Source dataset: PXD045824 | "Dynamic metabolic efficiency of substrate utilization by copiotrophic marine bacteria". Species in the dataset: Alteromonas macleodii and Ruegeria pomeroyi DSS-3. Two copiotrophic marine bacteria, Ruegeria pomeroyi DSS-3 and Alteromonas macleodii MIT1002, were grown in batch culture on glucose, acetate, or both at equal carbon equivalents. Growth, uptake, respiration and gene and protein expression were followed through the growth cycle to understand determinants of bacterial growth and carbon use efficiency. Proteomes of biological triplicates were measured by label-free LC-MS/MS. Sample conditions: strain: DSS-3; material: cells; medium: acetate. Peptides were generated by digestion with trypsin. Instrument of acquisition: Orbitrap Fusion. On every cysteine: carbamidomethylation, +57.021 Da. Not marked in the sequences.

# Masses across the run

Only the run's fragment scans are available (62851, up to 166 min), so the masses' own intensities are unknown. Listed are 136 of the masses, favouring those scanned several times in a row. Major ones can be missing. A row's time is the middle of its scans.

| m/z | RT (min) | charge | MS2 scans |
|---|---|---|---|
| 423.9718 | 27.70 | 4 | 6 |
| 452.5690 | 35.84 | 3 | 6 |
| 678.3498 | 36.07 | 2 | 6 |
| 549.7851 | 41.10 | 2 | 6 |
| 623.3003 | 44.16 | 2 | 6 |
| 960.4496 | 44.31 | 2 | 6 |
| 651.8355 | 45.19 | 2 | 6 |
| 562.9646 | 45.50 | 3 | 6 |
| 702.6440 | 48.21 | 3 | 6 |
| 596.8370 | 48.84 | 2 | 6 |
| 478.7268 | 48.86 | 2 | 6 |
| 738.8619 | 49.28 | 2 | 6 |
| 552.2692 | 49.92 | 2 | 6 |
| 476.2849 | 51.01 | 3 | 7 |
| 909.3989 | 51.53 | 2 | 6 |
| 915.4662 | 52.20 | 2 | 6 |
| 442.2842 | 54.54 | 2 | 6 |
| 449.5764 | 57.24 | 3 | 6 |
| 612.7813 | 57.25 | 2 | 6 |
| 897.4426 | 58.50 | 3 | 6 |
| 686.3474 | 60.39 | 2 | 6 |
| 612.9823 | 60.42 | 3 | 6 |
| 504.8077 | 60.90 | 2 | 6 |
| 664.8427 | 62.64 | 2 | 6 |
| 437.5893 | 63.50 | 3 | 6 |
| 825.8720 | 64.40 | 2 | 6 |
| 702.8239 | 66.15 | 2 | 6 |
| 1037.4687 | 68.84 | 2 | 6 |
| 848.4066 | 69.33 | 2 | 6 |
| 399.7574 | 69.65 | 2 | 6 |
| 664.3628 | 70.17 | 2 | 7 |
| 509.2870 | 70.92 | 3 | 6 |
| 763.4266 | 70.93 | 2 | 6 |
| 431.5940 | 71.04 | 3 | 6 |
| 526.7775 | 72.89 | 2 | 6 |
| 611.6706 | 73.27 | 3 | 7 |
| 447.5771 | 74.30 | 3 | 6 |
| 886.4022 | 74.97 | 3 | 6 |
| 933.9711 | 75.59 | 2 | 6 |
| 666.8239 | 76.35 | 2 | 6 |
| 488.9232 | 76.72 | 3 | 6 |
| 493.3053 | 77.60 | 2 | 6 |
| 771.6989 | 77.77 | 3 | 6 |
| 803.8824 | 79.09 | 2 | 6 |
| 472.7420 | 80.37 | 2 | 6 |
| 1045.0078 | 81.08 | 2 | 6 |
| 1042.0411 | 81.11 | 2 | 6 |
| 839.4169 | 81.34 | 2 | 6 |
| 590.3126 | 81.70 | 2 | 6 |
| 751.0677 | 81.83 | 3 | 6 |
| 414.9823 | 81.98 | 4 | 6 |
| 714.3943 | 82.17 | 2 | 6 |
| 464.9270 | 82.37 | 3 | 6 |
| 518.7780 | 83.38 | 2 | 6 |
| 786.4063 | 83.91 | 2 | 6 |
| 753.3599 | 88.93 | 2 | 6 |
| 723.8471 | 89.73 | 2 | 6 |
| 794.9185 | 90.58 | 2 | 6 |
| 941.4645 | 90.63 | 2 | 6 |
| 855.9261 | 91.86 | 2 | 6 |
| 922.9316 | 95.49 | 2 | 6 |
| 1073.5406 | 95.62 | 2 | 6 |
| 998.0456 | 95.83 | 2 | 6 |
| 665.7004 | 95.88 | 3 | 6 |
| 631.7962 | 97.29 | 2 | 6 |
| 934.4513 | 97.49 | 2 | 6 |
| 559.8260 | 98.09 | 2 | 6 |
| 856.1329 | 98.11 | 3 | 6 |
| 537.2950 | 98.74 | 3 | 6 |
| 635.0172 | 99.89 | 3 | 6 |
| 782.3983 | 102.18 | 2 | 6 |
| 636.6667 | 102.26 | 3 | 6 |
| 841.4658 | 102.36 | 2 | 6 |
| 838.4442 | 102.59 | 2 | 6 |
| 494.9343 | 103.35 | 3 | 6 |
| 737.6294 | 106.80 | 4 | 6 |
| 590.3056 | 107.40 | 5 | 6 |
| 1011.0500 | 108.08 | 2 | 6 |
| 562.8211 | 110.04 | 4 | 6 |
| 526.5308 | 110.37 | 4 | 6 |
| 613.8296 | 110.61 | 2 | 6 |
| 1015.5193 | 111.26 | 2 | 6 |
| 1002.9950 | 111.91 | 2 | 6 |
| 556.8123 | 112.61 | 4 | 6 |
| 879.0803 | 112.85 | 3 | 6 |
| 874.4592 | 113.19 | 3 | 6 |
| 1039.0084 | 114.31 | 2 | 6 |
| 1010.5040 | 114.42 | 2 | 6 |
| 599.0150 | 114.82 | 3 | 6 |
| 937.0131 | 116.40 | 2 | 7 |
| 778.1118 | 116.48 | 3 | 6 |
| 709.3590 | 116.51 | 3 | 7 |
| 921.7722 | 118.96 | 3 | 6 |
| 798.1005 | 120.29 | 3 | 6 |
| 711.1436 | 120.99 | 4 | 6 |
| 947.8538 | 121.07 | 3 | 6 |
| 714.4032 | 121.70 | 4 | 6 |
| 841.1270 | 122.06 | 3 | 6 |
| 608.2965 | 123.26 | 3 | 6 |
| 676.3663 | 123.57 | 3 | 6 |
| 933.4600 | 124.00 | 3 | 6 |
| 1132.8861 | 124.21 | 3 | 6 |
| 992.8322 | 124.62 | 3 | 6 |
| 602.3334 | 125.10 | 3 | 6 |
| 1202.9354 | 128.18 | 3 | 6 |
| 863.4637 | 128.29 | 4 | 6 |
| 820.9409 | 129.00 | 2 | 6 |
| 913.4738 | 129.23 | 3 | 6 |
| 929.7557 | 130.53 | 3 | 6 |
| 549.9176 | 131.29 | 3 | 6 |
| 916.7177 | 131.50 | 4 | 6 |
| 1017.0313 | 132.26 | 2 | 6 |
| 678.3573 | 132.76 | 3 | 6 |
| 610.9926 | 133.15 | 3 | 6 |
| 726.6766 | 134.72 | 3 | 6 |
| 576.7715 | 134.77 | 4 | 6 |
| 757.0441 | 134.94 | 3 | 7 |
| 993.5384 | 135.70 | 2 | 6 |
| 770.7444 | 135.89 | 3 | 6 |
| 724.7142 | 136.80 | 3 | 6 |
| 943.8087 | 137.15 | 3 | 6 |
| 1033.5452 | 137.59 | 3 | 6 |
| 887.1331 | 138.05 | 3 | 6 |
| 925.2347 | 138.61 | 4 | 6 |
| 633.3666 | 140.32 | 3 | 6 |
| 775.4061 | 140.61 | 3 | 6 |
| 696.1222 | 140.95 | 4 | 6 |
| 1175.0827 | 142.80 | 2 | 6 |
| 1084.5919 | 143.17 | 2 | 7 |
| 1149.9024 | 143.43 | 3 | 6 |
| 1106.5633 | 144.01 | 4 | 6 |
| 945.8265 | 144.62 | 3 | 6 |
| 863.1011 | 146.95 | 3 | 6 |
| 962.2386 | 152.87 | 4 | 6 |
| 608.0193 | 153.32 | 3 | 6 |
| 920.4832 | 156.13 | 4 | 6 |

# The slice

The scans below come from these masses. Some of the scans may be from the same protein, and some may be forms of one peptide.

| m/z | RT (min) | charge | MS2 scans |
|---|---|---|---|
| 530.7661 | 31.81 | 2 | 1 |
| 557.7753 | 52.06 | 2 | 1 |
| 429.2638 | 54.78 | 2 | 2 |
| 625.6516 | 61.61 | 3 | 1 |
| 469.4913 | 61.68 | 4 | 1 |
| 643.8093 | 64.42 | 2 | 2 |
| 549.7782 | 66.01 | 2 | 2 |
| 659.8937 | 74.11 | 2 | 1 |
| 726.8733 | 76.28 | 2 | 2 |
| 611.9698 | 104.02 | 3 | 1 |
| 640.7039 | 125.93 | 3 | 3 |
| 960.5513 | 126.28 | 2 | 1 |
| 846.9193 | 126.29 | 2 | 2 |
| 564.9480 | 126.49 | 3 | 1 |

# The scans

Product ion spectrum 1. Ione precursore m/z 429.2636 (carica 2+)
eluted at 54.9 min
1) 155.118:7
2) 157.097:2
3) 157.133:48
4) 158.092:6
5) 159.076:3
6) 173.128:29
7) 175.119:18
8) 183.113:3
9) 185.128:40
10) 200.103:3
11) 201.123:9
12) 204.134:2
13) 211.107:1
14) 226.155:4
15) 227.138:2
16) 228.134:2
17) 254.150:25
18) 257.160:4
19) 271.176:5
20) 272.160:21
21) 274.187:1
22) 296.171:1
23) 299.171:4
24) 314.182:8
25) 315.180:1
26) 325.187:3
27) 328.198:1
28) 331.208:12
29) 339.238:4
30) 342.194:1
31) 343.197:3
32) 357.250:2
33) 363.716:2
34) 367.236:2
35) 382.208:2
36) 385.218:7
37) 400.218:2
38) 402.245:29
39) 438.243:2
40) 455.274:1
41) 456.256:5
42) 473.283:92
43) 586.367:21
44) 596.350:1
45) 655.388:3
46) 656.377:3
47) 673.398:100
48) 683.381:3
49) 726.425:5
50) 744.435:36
Top hit: LASIAAGVR (confident)
Protein: Arginine biosynthesis bifunctional protein ArgJ (argJ, Q5LWL6)
Peak annotations:
* 175.119 = y1+
* 274.187 = y2+
* 331.208 = y3+
* 402.245 = y4+
* 473.283 = y5+
* 586.367 = y6+
* 673.398 = y7+
* 744.435 = y8+
* 185.128 = b2+
* 272.160 = b3+
* 158.092 = y1-NH3+
* 257.160 = y2-NH3+
* 314.182 = y3-NH3+
* 385.218 = y4-NH3+
* 456.256 = y5-NH3+
* 655.388 = y7-H2O+
* 656.377 = y7-NH3+
* 328.198 = y7-H2O++
* 726.425 = y8-H2O+
* 363.716 = y8-H2O++
* 254.150 = b3-H2O+
* 367.236 = b4-H2O+
* 157.133 = a2+
* 157.097 = internal-GV
* 159.076 = internal-AS
* 173.128 = internal-SI-CO
* 183.113 = internal-SI-H2O
* 200.103 = internal-AAG
* 201.123 = internal-SI
* 228.134 = internal-AGV
* 299.171 = internal-AAGV
* 343.197 = internal-ASIA

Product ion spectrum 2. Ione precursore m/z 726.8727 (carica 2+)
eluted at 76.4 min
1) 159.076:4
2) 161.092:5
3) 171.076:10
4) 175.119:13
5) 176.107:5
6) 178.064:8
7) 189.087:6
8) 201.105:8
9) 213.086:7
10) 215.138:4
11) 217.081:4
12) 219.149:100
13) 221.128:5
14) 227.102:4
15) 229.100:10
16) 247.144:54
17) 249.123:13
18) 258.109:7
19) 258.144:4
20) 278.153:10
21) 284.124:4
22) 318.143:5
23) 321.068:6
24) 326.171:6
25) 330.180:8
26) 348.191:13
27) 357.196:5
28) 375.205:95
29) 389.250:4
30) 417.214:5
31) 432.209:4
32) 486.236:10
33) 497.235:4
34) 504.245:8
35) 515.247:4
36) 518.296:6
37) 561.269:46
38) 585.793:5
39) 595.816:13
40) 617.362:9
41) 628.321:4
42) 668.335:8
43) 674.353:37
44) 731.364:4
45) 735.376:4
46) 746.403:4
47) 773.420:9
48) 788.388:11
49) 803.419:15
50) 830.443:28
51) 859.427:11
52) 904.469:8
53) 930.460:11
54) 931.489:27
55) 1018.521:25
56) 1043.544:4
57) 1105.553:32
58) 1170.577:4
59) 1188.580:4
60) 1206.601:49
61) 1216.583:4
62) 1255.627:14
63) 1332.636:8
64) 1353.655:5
Top hit: VFTSSTGVIGEPMK (confident)
Protein: Arginine biosynthesis bifunctional protein ArgJ (argJ, Q5LWL6)
Peak annotations:
* 278.153 = y2+
* 375.205 = y3+
* 504.245 = y4+
* 561.269 = y5+
* 674.353 = y6+
* 773.420 = y7+
* 830.443 = y8+
* 931.489 = y9+
* 1018.521 = y10+
* 1105.553 = y11+
* 1206.601 = y12+
* 247.144 = b2+
* 348.191 = b3+
* 357.196 = y3-H2O+
* 486.236 = y4-H2O+
* 1188.580 = y12-H2O+
* 668.335 = y13-H2O++
* 330.180 = b3-H2O+
* 417.214 = b4-H2O+
* 219.149 = a2+
* 159.076 = internal-TG
* 161.092 = internal-TS-CO
* 171.076 = internal-TS-H2O
* 189.087 = internal-TS
* 201.105 = internal-PM-CO
* 221.128 = internal-FT-CO
* 227.102 = internal-EP
* 229.100 = internal-PM
* 249.123 = internal-FT
* 258.144 = internal-TGV
* 284.124 = internal-GEP
Apparently also in the isolation window: AQPDLAAGAAADLDR, 2+, precursor 727.86. Ions: y1+ 175.119, y7+ 731.364, y8+ 788.388, y9+ 859.427, y10+ 930.460, y11+ 1043.544, y13+ 1255.627

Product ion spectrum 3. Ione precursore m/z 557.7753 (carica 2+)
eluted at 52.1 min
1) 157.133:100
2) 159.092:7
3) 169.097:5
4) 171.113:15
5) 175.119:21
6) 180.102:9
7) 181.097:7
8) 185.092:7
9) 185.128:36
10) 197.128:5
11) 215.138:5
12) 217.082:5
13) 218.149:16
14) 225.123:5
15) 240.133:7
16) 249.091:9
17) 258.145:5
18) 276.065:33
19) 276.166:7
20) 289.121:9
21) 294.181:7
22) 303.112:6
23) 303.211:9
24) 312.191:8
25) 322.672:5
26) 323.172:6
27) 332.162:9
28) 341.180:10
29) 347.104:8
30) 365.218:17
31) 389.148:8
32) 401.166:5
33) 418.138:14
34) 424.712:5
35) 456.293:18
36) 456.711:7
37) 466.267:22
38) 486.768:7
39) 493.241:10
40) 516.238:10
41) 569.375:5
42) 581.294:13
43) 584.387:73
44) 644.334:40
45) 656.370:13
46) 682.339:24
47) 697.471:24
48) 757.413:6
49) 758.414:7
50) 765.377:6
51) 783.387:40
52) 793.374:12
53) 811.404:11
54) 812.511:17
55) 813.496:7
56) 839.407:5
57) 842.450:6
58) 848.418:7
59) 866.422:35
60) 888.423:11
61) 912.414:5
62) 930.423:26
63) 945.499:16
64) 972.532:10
Top hit: AIM[+15.9949]TTDTFAK (confident)
Protein: Arginine biosynthesis bifunctional protein ArgJ (argJ, Q5LWL6)
Peak annotations:
* 218.149 = y2+
* 365.218 = y3+
* 466.267 = y4+
* 581.294 = y5+
* 682.339 = y6+
* 783.387 = y7+
* 930.423 = y8+
* 185.128 = b2+
* 332.162 = b3+
* 765.377 = y7-H2O+
* 866.422 = y8-CH4SO+
* 912.414 = y8-H2O+
* 456.711 = y8-H2O++
* 157.133 = a2+
Apparently also in the isolation window: AACDLPALRK, 2+, precursor 557.80. Ions: b3+ 303.112, b4+ 418.138, y5+ 584.387, y6+ 697.471, y8+ 972.532

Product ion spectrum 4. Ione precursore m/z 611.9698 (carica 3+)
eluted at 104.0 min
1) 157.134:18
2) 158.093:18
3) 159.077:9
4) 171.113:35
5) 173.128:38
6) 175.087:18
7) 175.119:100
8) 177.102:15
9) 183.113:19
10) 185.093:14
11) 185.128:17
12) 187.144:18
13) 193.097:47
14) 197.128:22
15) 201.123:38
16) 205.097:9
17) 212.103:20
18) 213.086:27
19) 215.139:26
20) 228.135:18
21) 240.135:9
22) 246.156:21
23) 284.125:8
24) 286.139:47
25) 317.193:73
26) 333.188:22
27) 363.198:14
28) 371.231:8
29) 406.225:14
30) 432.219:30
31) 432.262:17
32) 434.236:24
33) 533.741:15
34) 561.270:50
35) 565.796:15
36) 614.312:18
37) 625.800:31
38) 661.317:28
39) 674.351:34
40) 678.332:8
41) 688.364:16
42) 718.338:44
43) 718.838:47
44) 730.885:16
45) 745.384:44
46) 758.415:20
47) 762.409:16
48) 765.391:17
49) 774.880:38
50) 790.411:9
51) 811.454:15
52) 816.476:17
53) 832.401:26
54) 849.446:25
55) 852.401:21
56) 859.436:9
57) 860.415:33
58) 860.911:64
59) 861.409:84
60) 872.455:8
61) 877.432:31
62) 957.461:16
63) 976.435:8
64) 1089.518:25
Top hit: unidentified

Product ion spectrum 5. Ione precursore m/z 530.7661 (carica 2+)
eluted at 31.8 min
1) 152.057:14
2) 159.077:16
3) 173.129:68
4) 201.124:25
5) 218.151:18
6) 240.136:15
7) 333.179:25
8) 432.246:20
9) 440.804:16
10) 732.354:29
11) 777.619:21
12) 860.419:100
Top hit: VTGAANDVDAK (confident)
Protein: Arginine biosynthesis bifunctional protein ArgJ (argJ, Q5LWL6)
Peak annotations:
* 218.151 = y2+
* 333.179 = y3+
* 432.246 = y4+
* 732.354 = y7+
* 860.419 = y9+
* 201.124 = b2+
* 240.136 = b3-H2O+
* 173.129 = a2+
* 159.077 = internal-TG

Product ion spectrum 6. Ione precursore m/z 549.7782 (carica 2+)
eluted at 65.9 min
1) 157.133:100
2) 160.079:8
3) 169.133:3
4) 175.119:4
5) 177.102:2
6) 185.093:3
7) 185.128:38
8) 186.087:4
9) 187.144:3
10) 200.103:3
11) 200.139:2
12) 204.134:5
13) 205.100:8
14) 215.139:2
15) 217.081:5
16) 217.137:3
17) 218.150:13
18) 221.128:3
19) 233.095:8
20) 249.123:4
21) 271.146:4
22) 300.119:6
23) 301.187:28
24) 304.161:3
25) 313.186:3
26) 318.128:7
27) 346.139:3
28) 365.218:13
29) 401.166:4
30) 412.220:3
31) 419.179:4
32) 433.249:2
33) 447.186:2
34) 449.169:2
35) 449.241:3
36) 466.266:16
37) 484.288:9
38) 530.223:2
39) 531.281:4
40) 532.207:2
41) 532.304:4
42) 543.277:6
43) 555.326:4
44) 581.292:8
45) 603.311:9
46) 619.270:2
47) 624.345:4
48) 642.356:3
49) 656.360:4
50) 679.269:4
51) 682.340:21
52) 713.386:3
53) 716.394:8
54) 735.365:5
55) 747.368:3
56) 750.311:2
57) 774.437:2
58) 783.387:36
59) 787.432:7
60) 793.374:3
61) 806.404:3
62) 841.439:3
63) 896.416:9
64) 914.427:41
Compared with scan 3, the neutral mass is about 15.99 Da lighter. The peaks in common include scan 3's b2+, y2+, y3+, y4+, y5+, y6+ and y7+. Moved by the same mass: scan 3's y8+ to 914.427.
Top hit: AIMTTDTFAK (confident)
Protein: Arginine biosynthesis bifunctional protein ArgJ (argJ, Q5LWL6)
Peak annotations:
* 218.150 = y2+
* 365.218 = y3+
* 466.266 = y4+
* 581.292 = y5+
* 682.340 = y6+
* 783.387 = y7+
* 914.427 = y8+
* 185.128 = b2+
* 200.139 = y2-H2O+
* 449.241 = y4-NH3+
* 896.416 = y8-H2O+
* 157.133 = a2+
* 205.100 = internal-MT-CO
* 217.081 = internal-TD
* 221.128 = internal-TF-CO
* 233.095 = internal-MT
* 249.123 = internal-TF
* 300.119 = internal-TTD-H2O
* 318.128 = internal-TTD
* 419.179 = internal-TTDT
* 449.169 = internal-MTTD
Apparently also in the isolation window: KEGVELGQAGFTEPGK, 3+, precursor 549.62. Ions: y2+ 204.134, y3+ 301.187, b5+ 543.277, b6+ 656.360, b7+ 713.386, y7+ 735.365, y8+ 806.404, b8+ 841.439

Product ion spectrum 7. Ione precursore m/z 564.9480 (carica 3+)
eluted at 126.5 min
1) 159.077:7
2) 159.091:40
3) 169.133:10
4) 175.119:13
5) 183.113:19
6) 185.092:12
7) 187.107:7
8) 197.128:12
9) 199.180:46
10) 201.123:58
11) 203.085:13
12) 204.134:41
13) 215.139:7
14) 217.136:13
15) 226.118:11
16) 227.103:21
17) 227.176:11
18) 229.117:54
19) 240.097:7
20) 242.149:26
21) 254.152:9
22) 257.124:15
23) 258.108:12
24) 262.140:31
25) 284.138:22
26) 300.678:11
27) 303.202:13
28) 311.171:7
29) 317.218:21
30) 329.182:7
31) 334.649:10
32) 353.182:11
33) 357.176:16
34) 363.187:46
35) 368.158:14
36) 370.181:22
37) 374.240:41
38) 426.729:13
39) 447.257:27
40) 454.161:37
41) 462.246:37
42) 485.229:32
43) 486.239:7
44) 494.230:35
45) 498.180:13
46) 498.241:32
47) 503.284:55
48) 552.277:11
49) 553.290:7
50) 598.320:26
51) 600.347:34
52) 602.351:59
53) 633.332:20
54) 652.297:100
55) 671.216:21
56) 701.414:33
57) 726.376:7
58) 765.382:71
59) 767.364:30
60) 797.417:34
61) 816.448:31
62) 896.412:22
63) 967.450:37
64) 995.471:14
Top hit: VEQGALQAMLSAMTDK (confident)
Protein: Arginine biosynthesis bifunctional protein ArgJ (argJ, Q5LWL6)
Peak annotations:
* 262.140 = y2+
* 363.187 = y3+
* 494.230 = y4+
* 652.297 = y6+
* 765.382 = y7+
* 896.412 = y8+
* 967.450 = y9+
* 229.117 = b2+
* 357.176 = b3+
* 485.229 = b5+
* 598.320 = b6+
* 726.376 = b7+
* 797.417 = b8+
* 201.123 = a2+
* 329.182 = a3+
* 242.149 = internal-GAL
* 257.124 = internal-QGA

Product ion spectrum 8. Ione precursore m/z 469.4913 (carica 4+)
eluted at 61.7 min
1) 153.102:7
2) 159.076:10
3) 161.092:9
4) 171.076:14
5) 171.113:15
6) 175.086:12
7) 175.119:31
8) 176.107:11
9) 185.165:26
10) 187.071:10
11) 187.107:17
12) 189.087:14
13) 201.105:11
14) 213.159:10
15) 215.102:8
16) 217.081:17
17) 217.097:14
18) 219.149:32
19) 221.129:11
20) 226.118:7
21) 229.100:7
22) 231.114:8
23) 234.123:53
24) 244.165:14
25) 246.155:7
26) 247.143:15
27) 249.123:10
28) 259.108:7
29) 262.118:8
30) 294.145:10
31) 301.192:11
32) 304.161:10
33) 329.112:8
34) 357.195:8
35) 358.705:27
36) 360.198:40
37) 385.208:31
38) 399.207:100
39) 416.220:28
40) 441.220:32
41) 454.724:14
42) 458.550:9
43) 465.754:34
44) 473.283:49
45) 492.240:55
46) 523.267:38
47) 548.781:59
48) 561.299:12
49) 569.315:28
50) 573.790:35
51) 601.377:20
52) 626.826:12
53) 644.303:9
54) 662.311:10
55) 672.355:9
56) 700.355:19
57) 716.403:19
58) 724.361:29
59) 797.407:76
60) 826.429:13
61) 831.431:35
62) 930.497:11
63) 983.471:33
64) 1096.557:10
Compared with scan 2, this peptide measures about 422.21 Da heavier. Shared peaks include that scan's b2+. Moved by the same mass: scan 2's y2+ to 700.355 (y5+ here), y3+ to 797.407 (y6+ here), y5+ to 983.471 (y8+ here), y6+ to 1096.557 (y9+ here).
Top hit: VFTSSTGVIGEPMKHER (confident)
Protein: Arginine biosynthesis bifunctional protein ArgJ (argJ, Q5LWL6)
Peak annotations:
* 175.119 = y1+
* 304.161 = y2+
* 441.220 = y3+
* 569.315 = y4+
* 700.355 = y5+
* 234.123 = y5+++
* 797.407 = y6+
* 399.207 = y6++
* 983.471 = y8+
* 492.240 = y8++
* 1096.557 = y9+
* 548.781 = y9++
* 626.826 = y11++
* 247.143 = b2+
* 454.724 = y7-H2O++
* 662.311 = b7-H2O+
* 219.149 = a2+
* 159.076 = internal-TG
* 161.092 = internal-TS-CO
* 171.076 = internal-TS-H2O
* 171.113 = internal-IG
* 185.165 = internal-VI-CO
* 187.071 = internal-GE
* 189.087 = internal-TS
* 201.105 = internal-PM-CO
* 213.159 = internal-VI
* 221.129 = internal-FT-CO
* 229.100 = internal-PM
* 231.114 = internal-FT-H2O
* 249.123 = internal-FT
* 357.195 = internal-PMK

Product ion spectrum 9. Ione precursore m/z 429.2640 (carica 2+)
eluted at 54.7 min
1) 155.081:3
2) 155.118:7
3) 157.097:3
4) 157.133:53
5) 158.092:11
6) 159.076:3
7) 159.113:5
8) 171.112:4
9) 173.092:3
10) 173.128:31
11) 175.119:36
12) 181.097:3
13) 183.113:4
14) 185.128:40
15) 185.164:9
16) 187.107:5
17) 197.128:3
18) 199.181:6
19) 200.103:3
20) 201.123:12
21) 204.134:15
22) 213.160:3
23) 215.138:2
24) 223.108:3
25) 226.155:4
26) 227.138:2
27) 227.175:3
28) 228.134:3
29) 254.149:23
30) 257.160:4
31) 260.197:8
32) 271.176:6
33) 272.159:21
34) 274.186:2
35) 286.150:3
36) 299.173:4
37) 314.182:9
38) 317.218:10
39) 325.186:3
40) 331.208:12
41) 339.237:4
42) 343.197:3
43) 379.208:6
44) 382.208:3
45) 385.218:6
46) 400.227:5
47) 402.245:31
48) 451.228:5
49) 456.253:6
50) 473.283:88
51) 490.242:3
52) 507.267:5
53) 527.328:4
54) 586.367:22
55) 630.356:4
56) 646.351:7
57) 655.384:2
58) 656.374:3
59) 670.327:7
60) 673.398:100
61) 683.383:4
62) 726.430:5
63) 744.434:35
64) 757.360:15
Same precursor as scan 1 and at about the same time. Shared peaks include that scan's y1+, y2+, y3+, y4+, y5+, y6+, y7+ and y8+.
Top hit: LASIAAGVR (confident)
Protein: Arginine biosynthesis bifunctional protein ArgJ (argJ, Q5LWL6)
Peak annotations:
* 175.119 = y1+
* 274.186 = y2+
* 331.208 = y3+
* 402.245 = y4+
* 473.283 = y5+
* 586.367 = y6+
* 673.398 = y7+
* 744.434 = y8+
* 185.128 = b2+
* 272.159 = b3+
* 158.092 = y1-NH3+
* 257.160 = y2-NH3+
* 314.182 = y3-NH3+
* 385.218 = y4-NH3+
* 456.253 = y5-NH3+
* 655.384 = y7-H2O+
* 656.374 = y7-NH3+
* 726.430 = y8-H2O+
* 254.149 = b3-H2O+
* 157.133 = a2+
* 157.097 = internal-GV
* 159.076 = internal-AS
* 173.128 = internal-SI-CO
* 183.113 = internal-SI-H2O
* 200.103 = internal-AAG
* 201.123 = internal-SI
* 228.134 = internal-AGV
* 299.173 = internal-AAGV
* 343.197 = internal-ASIA

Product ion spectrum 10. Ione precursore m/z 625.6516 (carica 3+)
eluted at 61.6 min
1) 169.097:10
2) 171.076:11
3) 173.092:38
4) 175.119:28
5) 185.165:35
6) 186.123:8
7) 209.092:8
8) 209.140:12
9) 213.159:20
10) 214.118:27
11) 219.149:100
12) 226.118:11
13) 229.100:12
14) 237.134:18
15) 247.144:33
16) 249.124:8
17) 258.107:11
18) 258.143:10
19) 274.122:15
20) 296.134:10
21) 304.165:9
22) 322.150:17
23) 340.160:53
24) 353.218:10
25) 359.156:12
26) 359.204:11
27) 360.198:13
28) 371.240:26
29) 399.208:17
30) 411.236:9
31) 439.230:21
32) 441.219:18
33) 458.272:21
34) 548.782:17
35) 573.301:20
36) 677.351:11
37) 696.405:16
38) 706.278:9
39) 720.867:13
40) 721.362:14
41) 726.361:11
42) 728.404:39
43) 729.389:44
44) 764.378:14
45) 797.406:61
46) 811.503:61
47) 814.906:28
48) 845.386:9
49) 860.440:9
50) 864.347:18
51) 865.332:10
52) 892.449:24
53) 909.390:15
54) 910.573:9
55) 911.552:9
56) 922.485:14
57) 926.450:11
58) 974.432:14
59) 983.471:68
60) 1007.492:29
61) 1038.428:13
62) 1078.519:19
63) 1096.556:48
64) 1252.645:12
The same neutral mass as scan 8, at another charge and at about the same time. Recurring here: that scan's y1+, y2+, y3+, y6+, y6++, y8+, y9+ and y9++.
Top hit: VFTSSTGVIGEPMKHER (confident)
Protein: Arginine biosynthesis bifunctional protein ArgJ (argJ, Q5LWL6)
Peak annotations:
* 175.119 = y1+
* 304.165 = y2+
* 441.219 = y3+
* 797.406 = y6+
* 399.208 = y6++
* 926.450 = y7+
* 983.471 = y8+
* 1096.556 = y9+
* 548.782 = y9++
* 1252.645 = y11+
* 677.351 = y12++
* 720.867 = y13++
* 764.378 = y14++
* 814.906 = y15++
* 247.144 = b2+
* 219.149 = a2+
* 258.143 = internal-TGV
Apparently also in the isolation window: TAADYGVDVSPR, 2+, precursor 625.80. Ions: b2+ 173.092, b4+ 359.156, y3+ 359.204, y4+ 458.272, y5+ 573.301, y7+ 729.389, y8+ 892.449, y10+ 1078.519

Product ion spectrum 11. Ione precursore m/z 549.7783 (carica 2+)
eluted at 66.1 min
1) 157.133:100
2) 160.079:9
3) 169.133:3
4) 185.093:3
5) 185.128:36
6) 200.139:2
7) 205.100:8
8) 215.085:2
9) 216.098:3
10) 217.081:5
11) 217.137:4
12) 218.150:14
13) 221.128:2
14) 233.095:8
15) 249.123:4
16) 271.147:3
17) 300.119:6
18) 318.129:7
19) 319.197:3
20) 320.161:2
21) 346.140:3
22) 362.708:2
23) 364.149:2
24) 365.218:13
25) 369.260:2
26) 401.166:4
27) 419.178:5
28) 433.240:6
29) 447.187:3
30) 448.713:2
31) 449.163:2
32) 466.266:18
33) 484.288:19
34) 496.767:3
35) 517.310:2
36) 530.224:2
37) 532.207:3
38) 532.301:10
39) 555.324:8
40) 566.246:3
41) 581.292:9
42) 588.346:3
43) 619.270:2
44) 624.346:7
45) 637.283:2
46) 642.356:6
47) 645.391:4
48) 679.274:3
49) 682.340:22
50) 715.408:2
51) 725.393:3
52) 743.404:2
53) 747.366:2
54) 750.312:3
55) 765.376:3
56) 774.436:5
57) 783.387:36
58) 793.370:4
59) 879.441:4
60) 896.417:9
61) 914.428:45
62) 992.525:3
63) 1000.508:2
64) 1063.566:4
Same precursor as scan 6 and at about the same time. Recurring here: that scan's b2+, y2+, y3+, y4+, y5+, y6+, y7+ and y8+.
Top hit: AIMTTDTFAK (confident)
Protein: Arginine biosynthesis bifunctional protein ArgJ (argJ, Q5LWL6)
Peak annotations:
* 218.150 = y2+
* 365.218 = y3+
* 466.266 = y4+
* 581.292 = y5+
* 682.340 = y6+
* 783.387 = y7+
* 914.428 = y8+
* 185.128 = b2+
* 200.139 = y2-H2O+
* 765.376 = y7-H2O+
* 896.417 = y8-H2O+
* 448.713 = y8-H2O++
* 157.133 = a2+
* 205.100 = internal-MT-CO
* 215.085 = internal-MT-H2O
* 217.081 = internal-TD
* 221.128 = internal-TF-CO
* 233.095 = internal-MT
* 249.123 = internal-TF
* 300.119 = internal-TTD-H2O
* 318.129 = internal-TTD
* 320.161 = internal-TFA
* 346.140 = internal-DTF-H2O
* 364.149 = internal-DTF
* 419.178 = internal-TTDT

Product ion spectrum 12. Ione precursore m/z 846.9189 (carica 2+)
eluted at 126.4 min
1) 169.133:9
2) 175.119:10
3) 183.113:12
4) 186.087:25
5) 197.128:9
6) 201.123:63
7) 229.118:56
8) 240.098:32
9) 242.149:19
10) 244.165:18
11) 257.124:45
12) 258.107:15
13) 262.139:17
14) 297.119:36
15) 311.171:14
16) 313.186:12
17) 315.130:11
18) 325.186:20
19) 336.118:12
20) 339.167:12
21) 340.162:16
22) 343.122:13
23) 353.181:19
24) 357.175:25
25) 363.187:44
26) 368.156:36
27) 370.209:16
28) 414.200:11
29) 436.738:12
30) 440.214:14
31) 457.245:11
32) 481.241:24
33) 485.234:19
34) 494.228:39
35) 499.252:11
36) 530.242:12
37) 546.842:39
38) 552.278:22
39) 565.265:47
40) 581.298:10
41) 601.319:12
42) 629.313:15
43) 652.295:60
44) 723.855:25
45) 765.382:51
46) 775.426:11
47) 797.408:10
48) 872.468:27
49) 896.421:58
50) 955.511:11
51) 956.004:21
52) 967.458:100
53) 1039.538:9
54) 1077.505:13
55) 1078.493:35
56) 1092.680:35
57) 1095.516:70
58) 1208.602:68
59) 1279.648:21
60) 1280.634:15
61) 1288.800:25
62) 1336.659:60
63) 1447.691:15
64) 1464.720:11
Same neutral mass as scan 7, at another charge and at about the same time. The peaks in common include that scan's b8+, y2+, y3+, y4+, y6+, y7+, y8+ and y9+.
Top hit: VEQGALQAMLSAMTDK (confident)
Protein: Arginine biosynthesis bifunctional protein ArgJ (argJ, Q5LWL6)
Peak annotations:
* 262.139 = y2+
* 363.187 = y3+
* 494.228 = y4+
* 565.265 = y5+
* 652.295 = y6+
* 765.382 = y7+
* 896.421 = y8+
* 967.458 = y9+
* 1095.516 = y10+
* 1208.602 = y11+
* 1279.648 = y12+
* 1336.659 = y13+
* 1464.720 = y14+
* 229.118 = b2+
* 357.175 = b3+
* 414.200 = b4+
* 485.234 = b5+
* 797.408 = b8+
* 1077.505 = y10-H2O+
* 1078.493 = y10-NH3+
* 1447.691 = y14-NH3+
* 723.855 = y14-H2O++
* 339.167 = b3-H2O+
* 581.298 = b6-NH3+
* 201.123 = a2+
* 186.087 = internal-QG
* 240.098 = internal-EQ-H2O
* 242.149 = internal-LQ
* 257.124 = internal-QGA
* 258.107 = internal-EQ
* 297.119 = internal-EQG-H2O
* 313.186 = internal-ALQ
* 315.130 = internal-EQG
* 370.209 = internal-QGAL

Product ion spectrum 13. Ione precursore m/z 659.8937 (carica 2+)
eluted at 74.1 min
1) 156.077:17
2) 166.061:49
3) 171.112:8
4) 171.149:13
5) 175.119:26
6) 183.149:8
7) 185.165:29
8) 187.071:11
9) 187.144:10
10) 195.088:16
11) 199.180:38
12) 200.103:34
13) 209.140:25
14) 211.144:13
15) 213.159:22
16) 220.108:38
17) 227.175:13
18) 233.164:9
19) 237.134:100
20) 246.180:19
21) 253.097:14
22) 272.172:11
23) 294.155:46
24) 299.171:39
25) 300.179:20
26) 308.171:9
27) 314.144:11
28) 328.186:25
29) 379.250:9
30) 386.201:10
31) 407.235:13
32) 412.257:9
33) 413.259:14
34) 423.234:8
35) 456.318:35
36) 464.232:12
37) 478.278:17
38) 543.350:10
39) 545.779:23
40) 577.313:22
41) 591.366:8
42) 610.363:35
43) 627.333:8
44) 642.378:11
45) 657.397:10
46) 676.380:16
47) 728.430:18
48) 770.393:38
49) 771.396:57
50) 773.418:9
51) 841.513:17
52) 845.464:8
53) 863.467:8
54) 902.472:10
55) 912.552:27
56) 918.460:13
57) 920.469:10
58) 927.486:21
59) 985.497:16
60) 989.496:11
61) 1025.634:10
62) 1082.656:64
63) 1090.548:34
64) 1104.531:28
Top hit: VHGLAIANSPLVK (confident)
Protein: Arginine biosynthesis bifunctional protein ArgJ (argJ, Q5LWL6)
Peak annotations:
* 246.180 = y2+
* 456.318 = y4+
* 543.350 = y5+
* 657.397 = y6+
* 728.430 = y7+
* 841.513 = y8+
* 912.552 = y9+
* 1025.634 = y10+
* 1082.656 = y11+
* 610.363 = y12++
* 237.134 = b2+
* 294.155 = b3+
* 407.235 = b4+
* 478.278 = b5+
* 591.366 = b6+
* 863.467 = b9+
* 412.257 = y8-H2O++
* 845.464 = b9-H2O+
* 423.234 = b9-H2O++
* 209.140 = a2+
* 299.171 = internal-IAN
* 308.171 = internal-HGL
* 386.201 = internal-IANS

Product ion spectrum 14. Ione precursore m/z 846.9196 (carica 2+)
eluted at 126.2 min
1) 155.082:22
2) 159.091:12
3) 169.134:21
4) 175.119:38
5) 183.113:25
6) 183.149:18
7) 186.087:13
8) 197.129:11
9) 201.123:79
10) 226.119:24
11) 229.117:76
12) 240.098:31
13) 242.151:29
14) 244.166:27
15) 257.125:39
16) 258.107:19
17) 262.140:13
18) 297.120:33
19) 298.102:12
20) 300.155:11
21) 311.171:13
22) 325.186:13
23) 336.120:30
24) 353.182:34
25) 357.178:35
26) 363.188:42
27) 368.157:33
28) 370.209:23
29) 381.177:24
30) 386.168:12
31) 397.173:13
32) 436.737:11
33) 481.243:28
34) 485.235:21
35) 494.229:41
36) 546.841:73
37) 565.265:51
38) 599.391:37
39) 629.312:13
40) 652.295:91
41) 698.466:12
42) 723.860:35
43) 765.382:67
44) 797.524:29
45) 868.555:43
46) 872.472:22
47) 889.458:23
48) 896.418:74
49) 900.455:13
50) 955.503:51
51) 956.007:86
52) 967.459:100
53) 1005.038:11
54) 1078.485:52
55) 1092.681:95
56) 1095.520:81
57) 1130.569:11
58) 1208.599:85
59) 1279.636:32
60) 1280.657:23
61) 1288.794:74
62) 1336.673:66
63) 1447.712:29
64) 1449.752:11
The same precursor as scan 12 and at about the same time. Recurring here: scan 12's y6+, y7+, y8+, y9+, y10+, y11+, y12+ and y13+.
Top hit: VEQGALQAMLSAMTDK (confident)
Protein: Arginine biosynthesis bifunctional protein ArgJ (argJ, Q5LWL6)
Peak annotations:
* 262.140 = y2+
* 363.188 = y3+
* 494.229 = y4+
* 565.265 = y5+
* 652.295 = y6+
* 765.382 = y7+
* 896.418 = y8+
* 967.459 = y9+
* 1095.520 = y10+
* 1208.599 = y11+
* 1279.636 = y12+
* 1336.673 = y13+
* 229.117 = b2+
* 357.178 = b3+
* 485.235 = b5+
* 1078.485 = y10-NH3+
* 1447.712 = y14-NH3+
* 723.860 = y14-H2O++
* 397.173 = b4-NH3+
* 201.123 = a2+
* 186.087 = internal-QG
* 240.098 = internal-EQ-H2O
* 242.151 = internal-LQ
* 257.125 = internal-QGA
* 258.107 = internal-EQ
* 370.209 = internal-QGAL
* 386.168 = internal-EQGA

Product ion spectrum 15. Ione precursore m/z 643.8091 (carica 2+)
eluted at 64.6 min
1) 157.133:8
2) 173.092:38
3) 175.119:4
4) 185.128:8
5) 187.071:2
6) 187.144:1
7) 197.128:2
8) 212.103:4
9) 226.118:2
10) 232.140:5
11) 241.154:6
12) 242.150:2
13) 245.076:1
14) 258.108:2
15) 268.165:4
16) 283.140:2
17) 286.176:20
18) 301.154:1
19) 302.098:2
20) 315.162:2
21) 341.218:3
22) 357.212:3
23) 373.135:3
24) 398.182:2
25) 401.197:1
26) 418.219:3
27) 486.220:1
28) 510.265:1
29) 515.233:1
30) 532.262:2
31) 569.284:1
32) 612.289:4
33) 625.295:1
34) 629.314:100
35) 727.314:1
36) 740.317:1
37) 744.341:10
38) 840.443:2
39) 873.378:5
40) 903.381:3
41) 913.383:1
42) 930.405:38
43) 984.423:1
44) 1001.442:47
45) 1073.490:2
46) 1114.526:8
Top hit: TAIAGEDPNWGR (confident)
Protein: Arginine biosynthesis bifunctional protein ArgJ (argJ, Q5LWL6)
Peak annotations:
* 175.119 = y1+
* 232.140 = y2+
* 418.219 = y3+
* 532.262 = y4+
* 629.314 = y5+
* 744.341 = y6+
* 873.378 = y7+
* 930.405 = y8+
* 1001.442 = y9+
* 1114.526 = y10+
* 173.092 = b2+
* 286.176 = b3+
* 357.212 = b4+
* 401.197 = y3-NH3+
* 515.233 = y4-NH3+
* 612.289 = y5-NH3+
* 727.314 = y6-NH3+
* 913.383 = y8-NH3+
* 984.423 = y9-NH3+
* 268.165 = b3-H2O+
* 157.133 = internal-AI-CO
* 185.128 = internal-AI
* 187.071 = internal-GE
* 212.103 = internal-PN
* 242.150 = internal-IAG
* 245.076 = internal-ED
* 258.108 = internal-AGE
* 302.098 = internal-GED
* 373.135 = internal-AGED
* 398.182 = internal-PNW
Apparently also in the isolation window: ITAVYDDATYR, 2+, precursor 644.31. Ions: y4+ 510.265, y5+ 625.295, y6+ 740.317, y7+ 903.381, y9+ 1073.490

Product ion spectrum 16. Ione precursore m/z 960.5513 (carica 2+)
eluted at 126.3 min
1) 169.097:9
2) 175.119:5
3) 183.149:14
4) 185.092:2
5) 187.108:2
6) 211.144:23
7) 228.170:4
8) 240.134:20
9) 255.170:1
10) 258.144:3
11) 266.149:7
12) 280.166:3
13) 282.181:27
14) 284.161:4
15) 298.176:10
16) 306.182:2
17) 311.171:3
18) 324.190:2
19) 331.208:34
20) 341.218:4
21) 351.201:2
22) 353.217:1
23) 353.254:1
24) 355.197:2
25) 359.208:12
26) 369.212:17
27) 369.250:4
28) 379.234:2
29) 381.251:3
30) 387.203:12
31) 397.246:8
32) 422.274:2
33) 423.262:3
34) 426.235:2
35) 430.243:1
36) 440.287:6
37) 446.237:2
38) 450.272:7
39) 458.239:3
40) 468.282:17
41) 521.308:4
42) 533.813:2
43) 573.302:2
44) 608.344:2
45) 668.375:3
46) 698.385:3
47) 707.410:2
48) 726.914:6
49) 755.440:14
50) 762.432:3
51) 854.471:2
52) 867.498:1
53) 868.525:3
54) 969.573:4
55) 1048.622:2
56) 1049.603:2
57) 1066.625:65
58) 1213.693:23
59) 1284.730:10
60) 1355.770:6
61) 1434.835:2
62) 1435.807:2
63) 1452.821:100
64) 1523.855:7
Top hit: VSPLAPAAFPTLPVIDGVR (confident)
Protein: Arginine biosynthesis bifunctional protein ArgJ (argJ, Q5LWL6)
Peak annotations:
* 175.119 = y1+
* 331.208 = y3+
* 446.237 = y4+
* 755.440 = y7+
* 868.525 = y8+
* 969.573 = y9+
* 1066.625 = y10+
* 533.813 = y10++
* 1213.693 = y11+
* 1284.730 = y12+
* 1355.770 = y13+
* 1452.821 = y14+
* 726.914 = y14++
* 1523.855 = y15+
* 762.432 = y15++
* 867.498 = y17++
* 187.108 = b2+
* 284.161 = b3+
* 397.246 = b4+
* 468.282 = b5+
* 707.410 = b8+
* 854.471 = b9+
* 1048.622 = y10-H2O+
* 1049.603 = y10-NH3+
* 169.097 = b2-H2O+
* 266.149 = b3-H2O+
* 379.234 = b4-H2O+
* 450.272 = b5-H2O+
* 369.250 = a4+
* 440.287 = a5+
* 183.149 = internal-PL-CO
* 185.092 = internal-SP
* 211.144 = internal-PL
* 240.134 = internal-APA
* 280.166 = internal-SPL-H2O
* 282.181 = internal-PLA
* 298.176 = internal-SPL
* 311.171 = internal-APAA
* 353.217 = internal-LAPA
* 369.212 = internal-SPLA
* 387.203 = internal-PAAF
* 521.308 = internal-PLAPAA

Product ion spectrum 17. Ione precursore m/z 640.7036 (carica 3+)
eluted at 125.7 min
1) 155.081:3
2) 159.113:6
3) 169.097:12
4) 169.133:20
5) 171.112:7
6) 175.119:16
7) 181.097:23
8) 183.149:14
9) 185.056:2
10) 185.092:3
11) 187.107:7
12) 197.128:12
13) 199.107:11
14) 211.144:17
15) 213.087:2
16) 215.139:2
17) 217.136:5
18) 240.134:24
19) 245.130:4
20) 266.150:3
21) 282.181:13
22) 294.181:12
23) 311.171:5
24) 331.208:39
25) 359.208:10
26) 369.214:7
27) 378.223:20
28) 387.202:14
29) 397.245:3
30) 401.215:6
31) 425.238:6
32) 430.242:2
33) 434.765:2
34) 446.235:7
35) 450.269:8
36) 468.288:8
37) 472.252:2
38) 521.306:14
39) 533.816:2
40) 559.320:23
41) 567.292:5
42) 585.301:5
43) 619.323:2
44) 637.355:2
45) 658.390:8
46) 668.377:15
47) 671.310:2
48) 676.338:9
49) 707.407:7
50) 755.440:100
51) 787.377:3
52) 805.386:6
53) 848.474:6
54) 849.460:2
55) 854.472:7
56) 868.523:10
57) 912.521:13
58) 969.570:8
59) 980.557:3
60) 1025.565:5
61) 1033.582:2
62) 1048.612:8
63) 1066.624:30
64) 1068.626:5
Same neutral mass as scan 16, in a different charge state. Shared peaks include that scan's y1+, y3+, y4+, y7+, y8+, y9+, y10+ and y10++.
Top hit: VSPLAPAAFPTLPVIDGVR (confident)
Protein: Arginine biosynthesis bifunctional protein ArgJ (argJ, Q5LWL6)
Peak annotations:
* 175.119 = y1+
* 331.208 = y3+
* 446.235 = y4+
* 559.320 = y5+
* 658.390 = y6+
* 755.440 = y7+
* 378.223 = y7++
* 868.523 = y8+
* 434.765 = y8++
* 969.570 = y9+
* 1066.624 = y10+
* 533.816 = y10++
* 187.107 = b2+
* 397.245 = b4+
* 707.407 = b8+
* 854.472 = b9+
* 1048.612 = y10-H2O+
* 169.097 = b2-H2O+
* 266.150 = b3-H2O+
* 450.269 = b5-H2O+
* 159.113 = a2+
* 169.133 = internal-PV-CO
* 171.112 = internal-PT-CO
* 181.097 = internal-PT-H2O
* 183.149 = internal-PL-CO
* 185.092 = internal-SP
* 197.128 = internal-PV
* 199.107 = internal-PT
* 211.144 = internal-PL
* 215.139 = internal-TL
* 240.134 = internal-APA
* 245.130 = internal-FP
* 282.181 = internal-PLA
* 311.171 = internal-APAA
* 369.214 = internal-SPLA
* 387.202 = internal-PAAF
* 425.238 = internal-PVID
* 521.306 = internal-PLAPAA
* 585.301 = internal-PAAFPT

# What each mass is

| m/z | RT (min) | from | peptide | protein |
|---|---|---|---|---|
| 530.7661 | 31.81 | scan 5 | VTGAANDVDAK | argJ |
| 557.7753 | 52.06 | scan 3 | AIM[+15.9949]TTDTFAK | argJ |
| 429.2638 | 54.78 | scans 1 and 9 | LASIAAGVR | argJ |
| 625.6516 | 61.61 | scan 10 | VFTSSTGVIGEPMKHER | argJ |
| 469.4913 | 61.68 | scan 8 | VFTSSTGVIGEPMKHER | argJ |
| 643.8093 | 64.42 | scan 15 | TAIAGEDPNWGR | argJ |
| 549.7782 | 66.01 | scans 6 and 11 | AIMTTDTFAK | argJ |
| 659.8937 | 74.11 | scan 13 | VHGLAIANSPLVK | argJ |
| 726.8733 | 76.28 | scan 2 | VFTSSTGVIGEPMK | argJ |
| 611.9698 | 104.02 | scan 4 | unknown | - |
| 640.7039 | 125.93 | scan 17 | VSPLAPAAFPTLPVIDGVR | argJ |
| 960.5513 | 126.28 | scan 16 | VSPLAPAAFPTLPVIDGVR | argJ |
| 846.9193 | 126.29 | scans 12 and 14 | VEQGALQAMLSAMTDK | argJ |
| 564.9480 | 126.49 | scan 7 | VEQGALQAMLSAMTDK | argJ |

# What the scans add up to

- Scans 1, 2, 3, 5, 6, 7, 8, 9, 10, 11, 12, 13, 14, 15, 16 and 17: 9 peptides of Arginine biosynthesis bifunctional protein ArgJ (argJ, Q5LWL6). These scans cover residues 7-34, 120-136, 159-168, 210-225 and 290-325 of its 408 residues.